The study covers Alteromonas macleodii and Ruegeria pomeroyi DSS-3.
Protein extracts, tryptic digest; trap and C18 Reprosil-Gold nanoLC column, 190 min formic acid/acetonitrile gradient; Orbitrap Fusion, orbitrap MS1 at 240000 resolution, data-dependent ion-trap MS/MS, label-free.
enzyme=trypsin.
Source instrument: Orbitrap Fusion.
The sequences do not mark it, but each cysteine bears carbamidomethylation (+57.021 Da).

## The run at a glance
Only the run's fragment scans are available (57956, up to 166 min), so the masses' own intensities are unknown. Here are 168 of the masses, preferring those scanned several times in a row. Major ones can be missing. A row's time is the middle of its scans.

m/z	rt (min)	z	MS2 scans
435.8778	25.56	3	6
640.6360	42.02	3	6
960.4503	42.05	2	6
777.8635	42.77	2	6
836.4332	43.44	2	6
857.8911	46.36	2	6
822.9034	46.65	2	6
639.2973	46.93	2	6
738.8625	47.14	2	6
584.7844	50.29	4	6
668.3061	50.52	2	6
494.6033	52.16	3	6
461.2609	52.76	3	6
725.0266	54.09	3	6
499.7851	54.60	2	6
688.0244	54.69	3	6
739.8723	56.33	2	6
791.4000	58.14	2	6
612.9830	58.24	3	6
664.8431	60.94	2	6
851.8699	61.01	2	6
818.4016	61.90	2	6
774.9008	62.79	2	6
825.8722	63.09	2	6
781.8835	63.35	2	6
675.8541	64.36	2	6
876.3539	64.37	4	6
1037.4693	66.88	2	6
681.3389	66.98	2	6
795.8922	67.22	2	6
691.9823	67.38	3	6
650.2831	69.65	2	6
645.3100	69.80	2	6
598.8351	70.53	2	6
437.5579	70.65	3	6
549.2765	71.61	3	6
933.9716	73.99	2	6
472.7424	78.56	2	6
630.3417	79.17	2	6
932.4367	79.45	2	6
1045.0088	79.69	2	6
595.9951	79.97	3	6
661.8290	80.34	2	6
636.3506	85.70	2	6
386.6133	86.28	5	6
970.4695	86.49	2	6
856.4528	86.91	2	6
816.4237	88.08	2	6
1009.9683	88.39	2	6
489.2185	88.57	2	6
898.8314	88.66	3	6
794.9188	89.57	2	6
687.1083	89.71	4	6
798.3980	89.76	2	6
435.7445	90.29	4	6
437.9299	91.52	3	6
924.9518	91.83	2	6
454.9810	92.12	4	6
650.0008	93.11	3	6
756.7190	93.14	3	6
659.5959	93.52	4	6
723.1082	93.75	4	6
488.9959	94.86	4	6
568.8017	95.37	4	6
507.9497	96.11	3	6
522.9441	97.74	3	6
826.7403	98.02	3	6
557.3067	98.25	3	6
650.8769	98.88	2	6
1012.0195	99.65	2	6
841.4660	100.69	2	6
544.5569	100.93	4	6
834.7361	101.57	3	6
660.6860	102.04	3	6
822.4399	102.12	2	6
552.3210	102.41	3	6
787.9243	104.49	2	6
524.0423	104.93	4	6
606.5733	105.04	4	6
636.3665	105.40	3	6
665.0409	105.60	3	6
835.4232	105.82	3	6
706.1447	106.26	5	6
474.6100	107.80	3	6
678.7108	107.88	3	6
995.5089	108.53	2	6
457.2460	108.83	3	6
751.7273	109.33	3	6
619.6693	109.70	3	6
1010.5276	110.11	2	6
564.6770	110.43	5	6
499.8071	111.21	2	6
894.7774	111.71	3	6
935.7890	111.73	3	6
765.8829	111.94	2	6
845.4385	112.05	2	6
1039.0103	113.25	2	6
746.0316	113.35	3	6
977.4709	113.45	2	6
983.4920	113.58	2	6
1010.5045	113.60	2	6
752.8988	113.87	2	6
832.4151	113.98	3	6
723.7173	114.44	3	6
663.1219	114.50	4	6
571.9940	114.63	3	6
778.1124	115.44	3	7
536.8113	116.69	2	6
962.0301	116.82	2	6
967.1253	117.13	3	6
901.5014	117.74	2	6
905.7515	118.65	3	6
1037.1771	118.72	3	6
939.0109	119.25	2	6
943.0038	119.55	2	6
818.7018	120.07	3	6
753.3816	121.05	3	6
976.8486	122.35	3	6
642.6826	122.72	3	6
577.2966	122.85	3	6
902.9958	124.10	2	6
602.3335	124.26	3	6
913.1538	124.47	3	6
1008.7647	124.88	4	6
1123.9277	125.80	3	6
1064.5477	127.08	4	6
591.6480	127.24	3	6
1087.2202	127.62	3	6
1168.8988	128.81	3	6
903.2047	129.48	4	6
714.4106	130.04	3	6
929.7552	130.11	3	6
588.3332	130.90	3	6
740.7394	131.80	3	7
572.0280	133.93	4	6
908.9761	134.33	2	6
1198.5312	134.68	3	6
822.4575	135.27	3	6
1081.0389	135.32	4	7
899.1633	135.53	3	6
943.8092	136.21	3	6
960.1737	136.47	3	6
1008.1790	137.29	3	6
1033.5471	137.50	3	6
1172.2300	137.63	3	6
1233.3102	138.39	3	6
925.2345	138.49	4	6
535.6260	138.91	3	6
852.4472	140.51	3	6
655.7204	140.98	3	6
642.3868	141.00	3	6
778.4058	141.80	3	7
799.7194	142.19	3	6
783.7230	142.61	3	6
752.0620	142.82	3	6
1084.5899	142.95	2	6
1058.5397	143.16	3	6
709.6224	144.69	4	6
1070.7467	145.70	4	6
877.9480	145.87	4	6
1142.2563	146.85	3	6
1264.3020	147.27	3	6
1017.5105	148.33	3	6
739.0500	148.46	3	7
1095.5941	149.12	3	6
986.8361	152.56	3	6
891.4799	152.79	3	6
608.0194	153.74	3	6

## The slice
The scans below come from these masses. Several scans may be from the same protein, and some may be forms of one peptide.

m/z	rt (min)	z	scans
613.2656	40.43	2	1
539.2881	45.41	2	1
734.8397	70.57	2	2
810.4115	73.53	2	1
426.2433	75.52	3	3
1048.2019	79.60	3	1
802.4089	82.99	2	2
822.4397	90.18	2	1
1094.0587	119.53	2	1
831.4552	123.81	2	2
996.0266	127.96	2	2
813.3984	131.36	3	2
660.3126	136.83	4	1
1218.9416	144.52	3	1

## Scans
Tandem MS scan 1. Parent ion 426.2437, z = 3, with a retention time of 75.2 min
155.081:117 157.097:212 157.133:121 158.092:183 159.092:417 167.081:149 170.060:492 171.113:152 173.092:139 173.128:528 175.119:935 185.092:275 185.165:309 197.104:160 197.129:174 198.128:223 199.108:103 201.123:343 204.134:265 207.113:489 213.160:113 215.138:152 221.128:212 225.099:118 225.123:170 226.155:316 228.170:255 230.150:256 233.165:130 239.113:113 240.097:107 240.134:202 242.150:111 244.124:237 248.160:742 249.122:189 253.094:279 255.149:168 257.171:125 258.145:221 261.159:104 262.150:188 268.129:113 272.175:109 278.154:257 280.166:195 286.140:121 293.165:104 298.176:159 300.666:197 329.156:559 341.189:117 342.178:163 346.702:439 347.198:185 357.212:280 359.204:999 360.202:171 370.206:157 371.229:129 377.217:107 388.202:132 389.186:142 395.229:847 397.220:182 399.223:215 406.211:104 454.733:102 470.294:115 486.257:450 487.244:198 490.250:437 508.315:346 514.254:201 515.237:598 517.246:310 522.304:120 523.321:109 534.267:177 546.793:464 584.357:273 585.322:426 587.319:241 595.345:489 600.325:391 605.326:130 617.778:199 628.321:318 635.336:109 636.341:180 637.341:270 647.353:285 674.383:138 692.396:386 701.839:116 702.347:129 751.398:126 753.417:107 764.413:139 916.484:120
Labelled peaks: 228.170 [b2]; 230.150 [y2-18]; 248.160 [y2]; 293.165 [b5^2+]; 298.176 [y5^2+]; 346.702 [y6^2+]; 357.212 [b3]; 371.229 [int. KEL]; 377.217 [y3-18]; 395.229 [y3]; 470.294 [b4]; 486.257 [int. KELD]; 508.315 [y4]; 585.322 [b5]; 595.345 [y5]; 674.383 [y6-18]; 692.396 [y6]; 751.398 [b7-18]
Peptide call: VKELDPSIFTK
Est. probability: 99%
Probable co-eluting peptide: GRDWIIQQMK, 3+, precursor 425.56. Ions: 278.154 [y2]; 329.156 [b3]; 406.211 [y3]; 515.237 [b4]; 534.267 [y4]; 628.321 [b5]; 647.353 [y5]

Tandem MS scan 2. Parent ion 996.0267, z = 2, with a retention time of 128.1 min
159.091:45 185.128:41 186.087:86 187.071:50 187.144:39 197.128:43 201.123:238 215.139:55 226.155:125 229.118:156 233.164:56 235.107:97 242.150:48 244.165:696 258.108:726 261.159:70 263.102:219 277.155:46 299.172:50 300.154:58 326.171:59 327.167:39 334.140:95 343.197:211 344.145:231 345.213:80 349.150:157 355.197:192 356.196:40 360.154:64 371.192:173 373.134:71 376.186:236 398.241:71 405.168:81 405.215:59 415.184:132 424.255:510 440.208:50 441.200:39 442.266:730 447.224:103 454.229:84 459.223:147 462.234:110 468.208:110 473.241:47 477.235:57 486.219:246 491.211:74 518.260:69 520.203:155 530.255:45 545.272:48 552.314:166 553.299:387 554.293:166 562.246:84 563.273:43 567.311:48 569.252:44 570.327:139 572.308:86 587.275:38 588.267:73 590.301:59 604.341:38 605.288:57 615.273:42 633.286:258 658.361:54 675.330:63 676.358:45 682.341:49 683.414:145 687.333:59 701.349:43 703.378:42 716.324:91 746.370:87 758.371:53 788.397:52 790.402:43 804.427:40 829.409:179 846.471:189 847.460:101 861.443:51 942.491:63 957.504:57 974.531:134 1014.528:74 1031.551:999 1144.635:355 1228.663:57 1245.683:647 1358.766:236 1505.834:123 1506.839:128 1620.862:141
Labelled peaks: 186.087 [int. GQ]; 187.071 [int. AD]; 187.144 [int. LT-28]; 197.128 [int. LT-18]; 201.123 [int. DI-28]; 215.139 [int. LT]; 226.155 [y2-18]; 229.118 [int. DI]; 233.164 [int. FL-28]; 235.107 [int. DF-28]; 242.150 [int. LQ]; 244.165 [y2]; 258.108 [b3]; 261.159 [int. FL]; 263.102 [int. DF]; 277.155 [int. YL]; 299.172 [int. IGQ]; 300.154 [int. ADI]; 327.167 [int. QPT]; 343.197 [a4]; 344.145 [int. DID]; 345.213 [y3]; 349.150 [int. GQY]; 371.192 [b4]; 376.186 [int. IDF]; 405.215 [int. QYL]; 415.184 [int. ADID]; 424.255 [y4-18]; 442.266 [y4]; 462.234 [int. IGQY]; 468.208 [b5-18]; 477.235 [int. DFLT]; 486.219 [b5]; 491.211 [int. DIDF]; 552.314 [y5-18]; 553.299 [y5-17]; 570.327 [y5]; 615.273 [b6-18]; 633.286 [b6]; 683.414 [y6]; 746.370 [b7]; 829.409 [b8-18]; 846.471 [y7]; 942.491 [b9-18]; 957.504 [y8-17]; 974.531 [y8]; 1014.528 [y9-17]; 1031.551 [y9]; 1144.635 [y10]; 1228.663 [y11-17]; 1245.683 [y11]; 1358.766 [y12]; 1505.834 [y13]; 1506.839 [y13 iso1]; 1620.862 [y14]
Peptide call: AADIDFLTIGQYLQPTPK
Est. probability: 99%

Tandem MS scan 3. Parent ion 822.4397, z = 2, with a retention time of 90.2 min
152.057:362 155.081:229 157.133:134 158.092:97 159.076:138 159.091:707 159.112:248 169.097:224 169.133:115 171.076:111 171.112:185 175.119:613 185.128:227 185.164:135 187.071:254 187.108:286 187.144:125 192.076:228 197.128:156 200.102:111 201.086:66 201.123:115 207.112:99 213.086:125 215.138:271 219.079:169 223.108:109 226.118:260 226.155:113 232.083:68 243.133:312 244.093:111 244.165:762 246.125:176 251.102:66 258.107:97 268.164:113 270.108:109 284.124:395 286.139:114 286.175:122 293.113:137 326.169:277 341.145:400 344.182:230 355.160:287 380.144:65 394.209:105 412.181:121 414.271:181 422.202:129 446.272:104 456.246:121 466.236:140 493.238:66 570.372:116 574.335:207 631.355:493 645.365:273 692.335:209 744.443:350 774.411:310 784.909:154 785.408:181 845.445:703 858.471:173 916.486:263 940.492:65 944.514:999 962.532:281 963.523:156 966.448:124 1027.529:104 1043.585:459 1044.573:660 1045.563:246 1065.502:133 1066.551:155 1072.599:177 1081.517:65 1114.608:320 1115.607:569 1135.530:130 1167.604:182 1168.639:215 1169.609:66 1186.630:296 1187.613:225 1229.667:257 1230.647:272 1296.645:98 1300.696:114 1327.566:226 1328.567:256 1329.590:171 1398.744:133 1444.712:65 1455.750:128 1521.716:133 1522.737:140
Labelled peaks: none made
Peptide call: unassigned
Seems to contain ions of: SVGPADAVVAEAGATGLR, 2+, precursor 820.93. Ions: 175.119 [y1]; 187.108 [b2]; 446.272 [y4]; 574.335 [y6]; 645.365 [y7]; 774.411 [y8]; 845.445 [y9]; 944.514 [y10]; 1043.585 [y11]; 1296.645 [b15]

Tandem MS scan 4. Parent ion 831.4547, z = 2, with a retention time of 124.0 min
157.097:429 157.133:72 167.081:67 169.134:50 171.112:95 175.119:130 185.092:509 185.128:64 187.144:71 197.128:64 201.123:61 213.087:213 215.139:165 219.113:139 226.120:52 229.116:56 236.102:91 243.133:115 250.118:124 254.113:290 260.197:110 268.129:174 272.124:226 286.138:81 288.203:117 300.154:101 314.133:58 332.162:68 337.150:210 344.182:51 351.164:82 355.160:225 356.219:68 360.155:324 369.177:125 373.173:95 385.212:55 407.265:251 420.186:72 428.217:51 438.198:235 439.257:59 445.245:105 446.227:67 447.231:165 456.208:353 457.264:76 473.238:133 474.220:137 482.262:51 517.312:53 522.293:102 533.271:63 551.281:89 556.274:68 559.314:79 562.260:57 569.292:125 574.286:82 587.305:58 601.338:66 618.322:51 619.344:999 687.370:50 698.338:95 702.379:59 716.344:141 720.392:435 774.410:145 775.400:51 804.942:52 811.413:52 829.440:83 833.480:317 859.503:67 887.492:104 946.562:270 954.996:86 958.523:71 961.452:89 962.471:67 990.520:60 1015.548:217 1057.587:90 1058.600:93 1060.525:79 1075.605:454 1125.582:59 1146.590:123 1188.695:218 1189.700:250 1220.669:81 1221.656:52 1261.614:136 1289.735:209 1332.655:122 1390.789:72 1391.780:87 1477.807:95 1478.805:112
Labelled peaks: 157.097 [a2]; 167.081 [b2-18]; 185.092 [b2]; 187.144 [int. TI-28]; 197.128 [int. TI-18]; 213.087 [int. PD]; 215.139 [int. TI]; 243.133 [int. IE]; 254.113 [b3-18]; 260.197 [y2]; 268.129 [int. PST-18]; 272.124 [b3]; 286.138 [int. PST]; 314.133 [int. TPD]; 344.182 [int. TIE]; 355.160 [b4-18]; 356.219 [int. IEI]; 360.155 [int. PDF]; 373.173 [b4]; 407.265 [y3]; 446.227 [a5]; 456.208 [b5-18]; 457.264 [int. TIEI]; 473.238 [int. PDFL]; 474.220 [b5]; 522.293 [y4]; 569.292 [b6-18]; 587.305 [b6]; 601.338 [y5-18]; 619.344 [y5]; 698.338 [b7-18]; 702.379 [y6-18]; 716.344 [b7]; 720.392 [y6]; 811.413 [b8-18]; 829.440 [b8]; 833.480 [y7]; 946.562 [y8]; 1057.587 [y9-18]; 1058.600 [y9-18 iso1]; 1075.605 [y9]; 1188.695 [y10]; 1189.700 [y10 iso1]; 1289.735 [y11]; 1390.789 [y12]; 1391.780 [y12 iso1]; 1477.807 [y13]; 1478.805 [y13 iso1]
Peptide call: SPSTTIEILTPDFLK
Est. probability: 99%

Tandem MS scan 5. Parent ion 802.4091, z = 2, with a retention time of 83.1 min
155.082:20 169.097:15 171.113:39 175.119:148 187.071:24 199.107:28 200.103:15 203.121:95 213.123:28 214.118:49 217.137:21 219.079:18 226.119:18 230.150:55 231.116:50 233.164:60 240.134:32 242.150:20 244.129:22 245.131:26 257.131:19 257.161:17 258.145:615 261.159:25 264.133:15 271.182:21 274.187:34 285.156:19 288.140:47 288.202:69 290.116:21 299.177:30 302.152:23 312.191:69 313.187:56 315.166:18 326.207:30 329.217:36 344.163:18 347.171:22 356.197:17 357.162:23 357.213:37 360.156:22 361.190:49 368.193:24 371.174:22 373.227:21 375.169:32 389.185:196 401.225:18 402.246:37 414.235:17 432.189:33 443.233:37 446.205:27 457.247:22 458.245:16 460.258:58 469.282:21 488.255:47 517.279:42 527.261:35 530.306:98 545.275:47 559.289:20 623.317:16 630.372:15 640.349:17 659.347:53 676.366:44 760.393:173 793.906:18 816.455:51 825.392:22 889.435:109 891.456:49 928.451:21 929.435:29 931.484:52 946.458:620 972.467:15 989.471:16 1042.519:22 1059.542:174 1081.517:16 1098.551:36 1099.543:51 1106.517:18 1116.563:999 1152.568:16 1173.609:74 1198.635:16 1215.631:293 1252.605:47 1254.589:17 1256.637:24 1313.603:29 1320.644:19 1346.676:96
Labelled peaks: 171.113 [int. GI]; 175.119 [y1]; 187.071 [int. GE]; 203.121 [int. MV-28]; 217.137 [int. IM-28]; 230.150 [a3]; 231.116 [int. MV]; 240.134 [b3-18]; 245.131 [int. IM]; 257.161 [y2-17]; 258.145 [b3]; 274.187 [y2]; 288.140 [int. MVG]; 302.152 [int. GIM]; 361.190 [a4]; 371.174 [b4-18]; 389.185 [b4]; 402.246 [y3]; 460.258 [a5]; 488.255 [b5]; 517.279 [a6]; 527.261 [b6-18]; 530.306 [y4]; 545.275 [b6]; 640.349 [b7-18]; 659.347 [y5]; 760.393 [y6]; 889.435 [y7]; 928.451 [y8-18]; 929.435 [y8-17]; 946.458 [y8]; 1042.519 [y9-17]; 1059.542 [y9]; 1098.551 [y10-18]; 1099.543 [y10-17]; 1116.563 [y10]; 1215.631 [y11]; 1313.603 [b13-17]; 1346.676 [y12]
Peptide call: SGIMVGLGETEQQVR
Est. probability: 99%

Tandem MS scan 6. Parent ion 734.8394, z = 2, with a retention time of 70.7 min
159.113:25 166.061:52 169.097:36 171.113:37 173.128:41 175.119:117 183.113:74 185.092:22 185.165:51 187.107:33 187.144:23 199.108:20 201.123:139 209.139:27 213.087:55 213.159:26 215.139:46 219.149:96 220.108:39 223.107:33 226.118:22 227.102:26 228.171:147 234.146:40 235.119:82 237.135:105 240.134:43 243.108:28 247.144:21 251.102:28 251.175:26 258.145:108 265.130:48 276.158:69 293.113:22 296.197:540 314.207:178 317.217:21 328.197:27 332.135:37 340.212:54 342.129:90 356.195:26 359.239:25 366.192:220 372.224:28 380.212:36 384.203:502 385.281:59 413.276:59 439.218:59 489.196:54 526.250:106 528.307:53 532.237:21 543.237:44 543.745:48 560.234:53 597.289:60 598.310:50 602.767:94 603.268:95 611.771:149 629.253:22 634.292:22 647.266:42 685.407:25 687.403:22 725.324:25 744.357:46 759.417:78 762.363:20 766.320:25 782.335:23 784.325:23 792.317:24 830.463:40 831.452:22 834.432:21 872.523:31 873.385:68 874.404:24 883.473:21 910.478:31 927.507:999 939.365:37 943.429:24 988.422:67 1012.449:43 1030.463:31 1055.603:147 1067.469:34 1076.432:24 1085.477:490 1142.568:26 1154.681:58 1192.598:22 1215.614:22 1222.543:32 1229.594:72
Labelled peaks: 219.149 [a2]; 247.144 [b2]; 258.145 [y2-18]; 276.158 [y2]; 342.129 [int. PDE]; 366.192 [b3-18]; 384.203 [b3]; 439.218 [y3]; 489.196 [int. PDEF]; 526.250 [y4]; 543.237 [y9^2+]; 560.234 [int. PDEFA]; 597.289 [y5]; 602.767 [y10-18^2+]; 603.268 [y10-18^2+ iso1]; 611.771 [y10^2+]; 647.266 [int. PDEFAS]; 725.324 [b6]; 744.357 [y6]; 943.429 [b8]; 988.422 [y8]; 1012.449 [b9-18]; 1030.463 [b9]; 1067.469 [y9-18]; 1085.477 [y9]; 1222.543 [y10]
Peptide call: FVHPDEFASYEK
Est. probability: 99%
Probable co-eluting peptide: VTIVKPAPMATALR, 2+, precursor 734.44. Ions: 175.119 [y1]; 201.123 [b2]; 314.207 [b3]; 359.239 [y3]; 413.276 [b4]; 759.417 [y7]; 927.507 [y9]; 1055.603 [y10]

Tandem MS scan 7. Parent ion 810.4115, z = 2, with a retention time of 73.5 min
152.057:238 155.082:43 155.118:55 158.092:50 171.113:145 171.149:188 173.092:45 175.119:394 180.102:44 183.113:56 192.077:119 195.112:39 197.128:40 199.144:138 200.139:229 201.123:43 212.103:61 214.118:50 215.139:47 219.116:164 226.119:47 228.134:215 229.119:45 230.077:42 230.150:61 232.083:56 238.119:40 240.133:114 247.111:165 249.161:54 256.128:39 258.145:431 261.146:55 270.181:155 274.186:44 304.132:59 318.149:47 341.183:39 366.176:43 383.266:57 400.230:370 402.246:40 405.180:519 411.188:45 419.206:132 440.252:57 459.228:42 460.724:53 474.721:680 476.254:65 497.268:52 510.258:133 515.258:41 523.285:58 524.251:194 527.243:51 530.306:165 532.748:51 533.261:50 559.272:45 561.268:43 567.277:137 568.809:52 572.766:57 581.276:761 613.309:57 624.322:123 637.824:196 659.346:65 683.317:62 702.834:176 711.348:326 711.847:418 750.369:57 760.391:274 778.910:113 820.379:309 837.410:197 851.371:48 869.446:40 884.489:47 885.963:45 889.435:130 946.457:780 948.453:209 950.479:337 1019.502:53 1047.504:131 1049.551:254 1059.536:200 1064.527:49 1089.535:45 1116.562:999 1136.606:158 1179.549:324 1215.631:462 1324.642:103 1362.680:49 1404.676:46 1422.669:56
Relative to scan 5, this peptide measures about 16.00 Da heavier. The peaks in common include that scan's y4, y5, y6, y7, y8, y9, y10 and y11. Moved by the same mass: that scan's b4 to 405.180, b6 to 561.268, y12 to 1362.680.
Labelled peaks: 158.092 [y1-17]; 175.119 [y1]; 228.134 [int. GLG]; 230.150 [a3]; 240.133 [b3-18]; 258.145 [b3]; 270.181 [int. VGL]; 274.186 [y2]; 304.132 [int. M[+15.9949]VG]; 318.149 [int. GIM[+15.9949]]; 341.183 [b4-64]; 402.246 [y3]; 405.180 [b4]; 440.252 [b5-64]; 497.268 [b6-64]; 530.306 [y4]; 561.268 [b6]; 659.346 [y5]; 760.391 [y6]; 889.435 [y7]; 946.457 [y8]; 1059.536 [y9]; 1116.562 [y10]; 1215.631 [y11]; 1362.680 [y12]
Peptide call: SGIM[+15.9949]VGLGETEQQVR
Est. probability: 90%

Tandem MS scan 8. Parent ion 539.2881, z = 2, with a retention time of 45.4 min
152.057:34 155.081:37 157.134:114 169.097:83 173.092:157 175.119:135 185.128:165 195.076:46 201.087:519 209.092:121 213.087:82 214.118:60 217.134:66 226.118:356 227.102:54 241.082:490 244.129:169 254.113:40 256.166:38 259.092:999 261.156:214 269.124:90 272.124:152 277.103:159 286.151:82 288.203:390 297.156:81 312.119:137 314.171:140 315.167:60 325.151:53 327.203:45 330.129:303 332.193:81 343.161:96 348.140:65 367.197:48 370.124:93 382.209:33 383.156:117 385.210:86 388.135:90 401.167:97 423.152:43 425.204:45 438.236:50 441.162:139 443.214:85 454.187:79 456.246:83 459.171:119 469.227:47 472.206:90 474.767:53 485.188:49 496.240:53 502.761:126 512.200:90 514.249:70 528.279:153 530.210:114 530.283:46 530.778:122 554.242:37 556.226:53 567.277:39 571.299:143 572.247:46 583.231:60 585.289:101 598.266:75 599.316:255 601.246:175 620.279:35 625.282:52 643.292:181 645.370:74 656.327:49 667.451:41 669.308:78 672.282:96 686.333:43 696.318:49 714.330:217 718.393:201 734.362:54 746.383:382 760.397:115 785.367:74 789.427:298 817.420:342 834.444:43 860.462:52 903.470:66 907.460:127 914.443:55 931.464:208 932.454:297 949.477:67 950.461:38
Labelled peaks: 244.129 [y2-17]; 261.156 [y2]; 269.124 [b2-17]; 286.151 [b2]; 315.167 [y3-17]; 332.193 [y3]; 382.209 [b3-17]; 474.767 [y8^2+]; 528.279 [b4]; 530.283 [prec-18^2+]; 530.778 [prec-17^2+]; 599.316 [b5]; 718.393 [a6]; 746.383 [b6]; 789.427 [a7]; 817.420 [b7]; 903.470 [a8]; 914.443 [b8-17]; 931.464 [b8]
Peptide call: ERLEAFANK
Est. probability: 99%

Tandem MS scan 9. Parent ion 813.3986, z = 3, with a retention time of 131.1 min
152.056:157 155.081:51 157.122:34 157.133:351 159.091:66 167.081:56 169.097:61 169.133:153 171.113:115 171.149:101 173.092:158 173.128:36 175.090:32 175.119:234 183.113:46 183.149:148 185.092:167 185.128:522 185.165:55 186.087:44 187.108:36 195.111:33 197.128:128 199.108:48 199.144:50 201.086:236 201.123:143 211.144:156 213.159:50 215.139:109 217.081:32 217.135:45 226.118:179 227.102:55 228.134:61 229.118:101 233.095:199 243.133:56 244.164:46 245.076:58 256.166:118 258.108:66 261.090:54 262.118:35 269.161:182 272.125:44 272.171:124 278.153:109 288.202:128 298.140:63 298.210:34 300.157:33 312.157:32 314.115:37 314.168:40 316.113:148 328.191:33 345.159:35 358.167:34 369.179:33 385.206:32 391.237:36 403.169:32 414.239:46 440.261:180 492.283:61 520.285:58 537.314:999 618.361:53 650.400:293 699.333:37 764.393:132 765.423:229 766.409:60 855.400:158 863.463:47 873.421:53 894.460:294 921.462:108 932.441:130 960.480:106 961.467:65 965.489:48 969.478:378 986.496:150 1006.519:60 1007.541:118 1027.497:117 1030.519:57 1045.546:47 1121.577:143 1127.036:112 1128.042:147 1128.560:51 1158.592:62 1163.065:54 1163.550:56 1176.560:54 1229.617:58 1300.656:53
Labelled peaks: none made
Peptide call: no reliable match

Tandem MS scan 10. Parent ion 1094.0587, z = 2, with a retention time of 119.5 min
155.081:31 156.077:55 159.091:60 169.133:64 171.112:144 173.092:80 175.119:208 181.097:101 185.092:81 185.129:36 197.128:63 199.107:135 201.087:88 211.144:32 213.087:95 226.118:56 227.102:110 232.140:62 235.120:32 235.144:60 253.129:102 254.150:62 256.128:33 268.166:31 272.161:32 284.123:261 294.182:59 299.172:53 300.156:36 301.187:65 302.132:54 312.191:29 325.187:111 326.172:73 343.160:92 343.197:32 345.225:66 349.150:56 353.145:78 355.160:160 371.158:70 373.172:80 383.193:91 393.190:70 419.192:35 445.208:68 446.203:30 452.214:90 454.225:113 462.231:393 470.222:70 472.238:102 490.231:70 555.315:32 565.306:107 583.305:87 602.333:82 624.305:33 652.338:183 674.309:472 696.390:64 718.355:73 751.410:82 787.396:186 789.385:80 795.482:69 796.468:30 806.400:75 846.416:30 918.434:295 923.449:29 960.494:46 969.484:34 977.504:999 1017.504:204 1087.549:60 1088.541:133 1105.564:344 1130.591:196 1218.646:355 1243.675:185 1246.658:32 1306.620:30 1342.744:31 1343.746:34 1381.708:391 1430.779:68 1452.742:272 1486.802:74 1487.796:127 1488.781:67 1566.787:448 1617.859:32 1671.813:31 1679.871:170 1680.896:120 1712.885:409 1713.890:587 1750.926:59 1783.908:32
Labelled peaks: 175.119 [y1]; 232.140 [y2]; 299.172 [int. ALN]; 326.172 [int. PEV]; 345.225 [y3]; 349.150 [int. NAY]; 355.160 [int. QPE]; 373.172 [int. EVSG]; 419.192 [b4-18]; 470.222 [int. PEVSG]; 490.231 [b5-18]; 565.306 [y5]; 652.338 [y6]; 751.410 [y7]; 789.385 [b8-17]; 806.400 [b8]; 977.504 [y9]; 1087.549 [y10-18]; 1088.541 [y10-17]; 1105.564 [y10]; 1218.646 [y11]; 1381.708 [y12]; 1452.742 [y13]; 1566.787 [y14]; 1679.871 [y15]; 1750.926 [y16]
Peptide call: FSTTALNAYLQPEVSGYLGR
Est. probability: 99%
Probable co-eluting peptide: VAETAPEGSVLLVMLPDTGER, 2+, precursor 1092.56. Ions: 171.112 [b2]; 300.156 [b3]; 462.231 [y4]; 472.238 [b5]; 674.309 [y6]; 787.396 [y7]; 918.434 [y8]; 1017.504 [y9]; 1130.591 [y10]; 1243.675 [y11]; 1342.744 [y12]; 1712.885 [y16]

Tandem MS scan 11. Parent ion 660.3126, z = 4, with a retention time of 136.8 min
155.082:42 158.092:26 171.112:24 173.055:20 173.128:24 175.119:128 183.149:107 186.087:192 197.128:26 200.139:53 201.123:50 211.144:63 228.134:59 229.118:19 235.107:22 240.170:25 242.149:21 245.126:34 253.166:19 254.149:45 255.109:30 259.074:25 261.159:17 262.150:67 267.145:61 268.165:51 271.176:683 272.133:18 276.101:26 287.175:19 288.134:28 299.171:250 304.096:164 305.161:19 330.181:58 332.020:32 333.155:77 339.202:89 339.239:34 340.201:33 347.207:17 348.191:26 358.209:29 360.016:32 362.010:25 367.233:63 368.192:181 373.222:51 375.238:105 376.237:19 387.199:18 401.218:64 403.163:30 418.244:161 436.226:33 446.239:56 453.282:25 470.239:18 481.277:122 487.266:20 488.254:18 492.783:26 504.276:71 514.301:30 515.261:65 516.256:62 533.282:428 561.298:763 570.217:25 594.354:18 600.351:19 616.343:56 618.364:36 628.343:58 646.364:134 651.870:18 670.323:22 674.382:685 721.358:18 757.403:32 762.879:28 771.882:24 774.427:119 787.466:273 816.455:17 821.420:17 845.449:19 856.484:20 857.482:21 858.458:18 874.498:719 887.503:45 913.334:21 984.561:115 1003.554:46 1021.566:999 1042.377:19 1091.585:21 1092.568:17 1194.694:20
Labelled peaks: none made
Peptide call: unassigned

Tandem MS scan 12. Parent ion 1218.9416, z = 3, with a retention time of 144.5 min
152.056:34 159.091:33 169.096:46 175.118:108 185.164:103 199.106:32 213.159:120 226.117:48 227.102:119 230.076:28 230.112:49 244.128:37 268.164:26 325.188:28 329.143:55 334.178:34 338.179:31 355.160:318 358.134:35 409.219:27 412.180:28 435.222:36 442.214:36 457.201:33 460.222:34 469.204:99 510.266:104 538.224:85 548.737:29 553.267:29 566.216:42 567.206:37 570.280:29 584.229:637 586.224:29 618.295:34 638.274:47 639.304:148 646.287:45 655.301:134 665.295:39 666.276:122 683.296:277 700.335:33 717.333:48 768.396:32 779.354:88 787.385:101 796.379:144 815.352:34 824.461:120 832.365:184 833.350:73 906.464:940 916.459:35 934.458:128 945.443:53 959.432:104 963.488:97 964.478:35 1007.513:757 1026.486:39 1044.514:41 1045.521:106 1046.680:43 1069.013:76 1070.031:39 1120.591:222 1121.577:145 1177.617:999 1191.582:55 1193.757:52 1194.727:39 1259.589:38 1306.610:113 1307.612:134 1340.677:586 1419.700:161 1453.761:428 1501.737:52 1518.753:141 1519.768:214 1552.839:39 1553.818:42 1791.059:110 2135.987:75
Labelled peaks: none made
Peptide call: unidentified
Seems to contain ions of: VIFDPAGSFWADIVPEQNDVLYGITPAVETAYR, 3+, precursor 1218.61. Ions: 175.118 [y1]; 213.159 [b2]; 338.179 [y2]; 409.219 [y3]; 510.266 [y4]; 906.464 [y8]; 1007.513 [y9]; 1177.617 [y11]; 1191.582 [b11]; 1306.610 [b12]; 1340.677 [y12]; 1419.700 [b13]; 1453.761 [y13]; 1518.753 [b14]; 1552.839 [y14]

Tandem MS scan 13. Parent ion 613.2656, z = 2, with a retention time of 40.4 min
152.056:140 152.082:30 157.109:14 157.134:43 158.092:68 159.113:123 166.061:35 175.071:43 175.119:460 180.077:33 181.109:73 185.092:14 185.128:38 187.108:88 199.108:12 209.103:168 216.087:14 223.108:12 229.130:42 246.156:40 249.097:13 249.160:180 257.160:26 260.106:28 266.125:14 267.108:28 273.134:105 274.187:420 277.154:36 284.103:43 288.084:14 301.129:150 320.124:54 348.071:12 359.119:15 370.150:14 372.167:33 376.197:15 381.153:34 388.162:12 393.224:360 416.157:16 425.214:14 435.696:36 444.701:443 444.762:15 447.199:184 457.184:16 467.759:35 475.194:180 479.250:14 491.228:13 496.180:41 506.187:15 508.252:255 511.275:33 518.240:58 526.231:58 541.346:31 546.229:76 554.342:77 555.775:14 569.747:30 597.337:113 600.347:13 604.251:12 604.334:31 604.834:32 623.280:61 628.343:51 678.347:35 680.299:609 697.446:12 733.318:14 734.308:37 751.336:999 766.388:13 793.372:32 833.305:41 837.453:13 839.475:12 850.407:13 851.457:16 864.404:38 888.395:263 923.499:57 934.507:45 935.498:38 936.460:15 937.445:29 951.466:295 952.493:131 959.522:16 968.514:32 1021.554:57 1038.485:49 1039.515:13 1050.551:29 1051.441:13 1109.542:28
Labelled peaks: 157.109 [y1-18]; 158.092 [y1-17]; 175.071 [b2]; 175.119 [y1]; 181.109 [int. HA-28]; 209.103 [int. HA]; 229.130 [y2-17]; 246.156 [y2]; 266.125 [int. HAG]; 273.134 [int. YH-28]; 288.084 [int. GDD]; 301.129 [int. YH]; 320.124 [b3-18]; 359.119 [int. AGDD]; 370.150 [int. SYH-18]; 372.167 [int. YHA]; 376.197 [y3-17]; 381.153 [int. HAGD]; 388.162 [int. SYH]; 393.224 [y3]; 435.696 [y8-18^2+]; 444.701 [y8^2+]; 447.199 [a4]; 457.184 [b4-18]; 475.194 [b4]; 491.228 [y4-17]; 508.252 [y4]; 526.231 [y9^2+]; 546.229 [b5]; 569.747 [y10^2+]; 623.280 [y5]; 680.299 [y6]; 734.308 [y7-17]; 751.336 [y7]; 833.305 [b8]; 888.395 [y8]
Peptide call: SSYHAGDDFAR
Est. probability: 99%

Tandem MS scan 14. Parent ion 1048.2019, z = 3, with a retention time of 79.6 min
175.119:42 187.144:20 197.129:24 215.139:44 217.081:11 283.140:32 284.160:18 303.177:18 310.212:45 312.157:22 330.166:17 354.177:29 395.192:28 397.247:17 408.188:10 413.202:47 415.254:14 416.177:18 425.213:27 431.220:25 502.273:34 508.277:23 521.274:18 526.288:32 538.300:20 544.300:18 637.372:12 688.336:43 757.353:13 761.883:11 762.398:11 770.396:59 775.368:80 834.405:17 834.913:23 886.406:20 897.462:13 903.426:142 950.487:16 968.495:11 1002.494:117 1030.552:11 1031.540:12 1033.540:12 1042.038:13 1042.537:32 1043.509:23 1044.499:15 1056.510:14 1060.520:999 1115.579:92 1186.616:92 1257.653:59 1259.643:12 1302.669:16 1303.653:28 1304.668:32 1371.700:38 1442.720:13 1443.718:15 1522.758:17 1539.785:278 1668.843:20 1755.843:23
Labelled peaks: none made
Peptide call: unassigned

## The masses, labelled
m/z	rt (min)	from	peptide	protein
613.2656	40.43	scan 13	SSYHAGDDFAR	lipA
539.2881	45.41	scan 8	ERLEAFANK	dmdD
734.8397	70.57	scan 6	FVHPDEFASYEK	lipA
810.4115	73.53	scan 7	SGIM[+15.9949]VGLGETEQQVR	lipA
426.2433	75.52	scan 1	VKELDPSIFTK	lipA
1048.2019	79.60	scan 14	unknown	-
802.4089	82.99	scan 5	SGIMVGLGETEQQVR	lipA
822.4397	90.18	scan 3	unknown	-
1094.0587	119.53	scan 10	FSTTALNAYLQPEVSGYLGR	hyuA
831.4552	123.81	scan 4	SPSTTIEILTPDFLK	lipA
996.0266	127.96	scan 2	AADIDFLTIGQYLQPTPK	lipA
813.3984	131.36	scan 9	unknown	-
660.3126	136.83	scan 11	unknown	-
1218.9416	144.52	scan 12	unknown	-

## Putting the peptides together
- Scans 1, 2, 4, 5, 6, 7 and 13: 6 peptides of Lipoyl synthase (lipA, Q5LRM3). These scans cover residues 147-161, 208-233, 241-258, 265-276 and 294-304 of its 316 residues.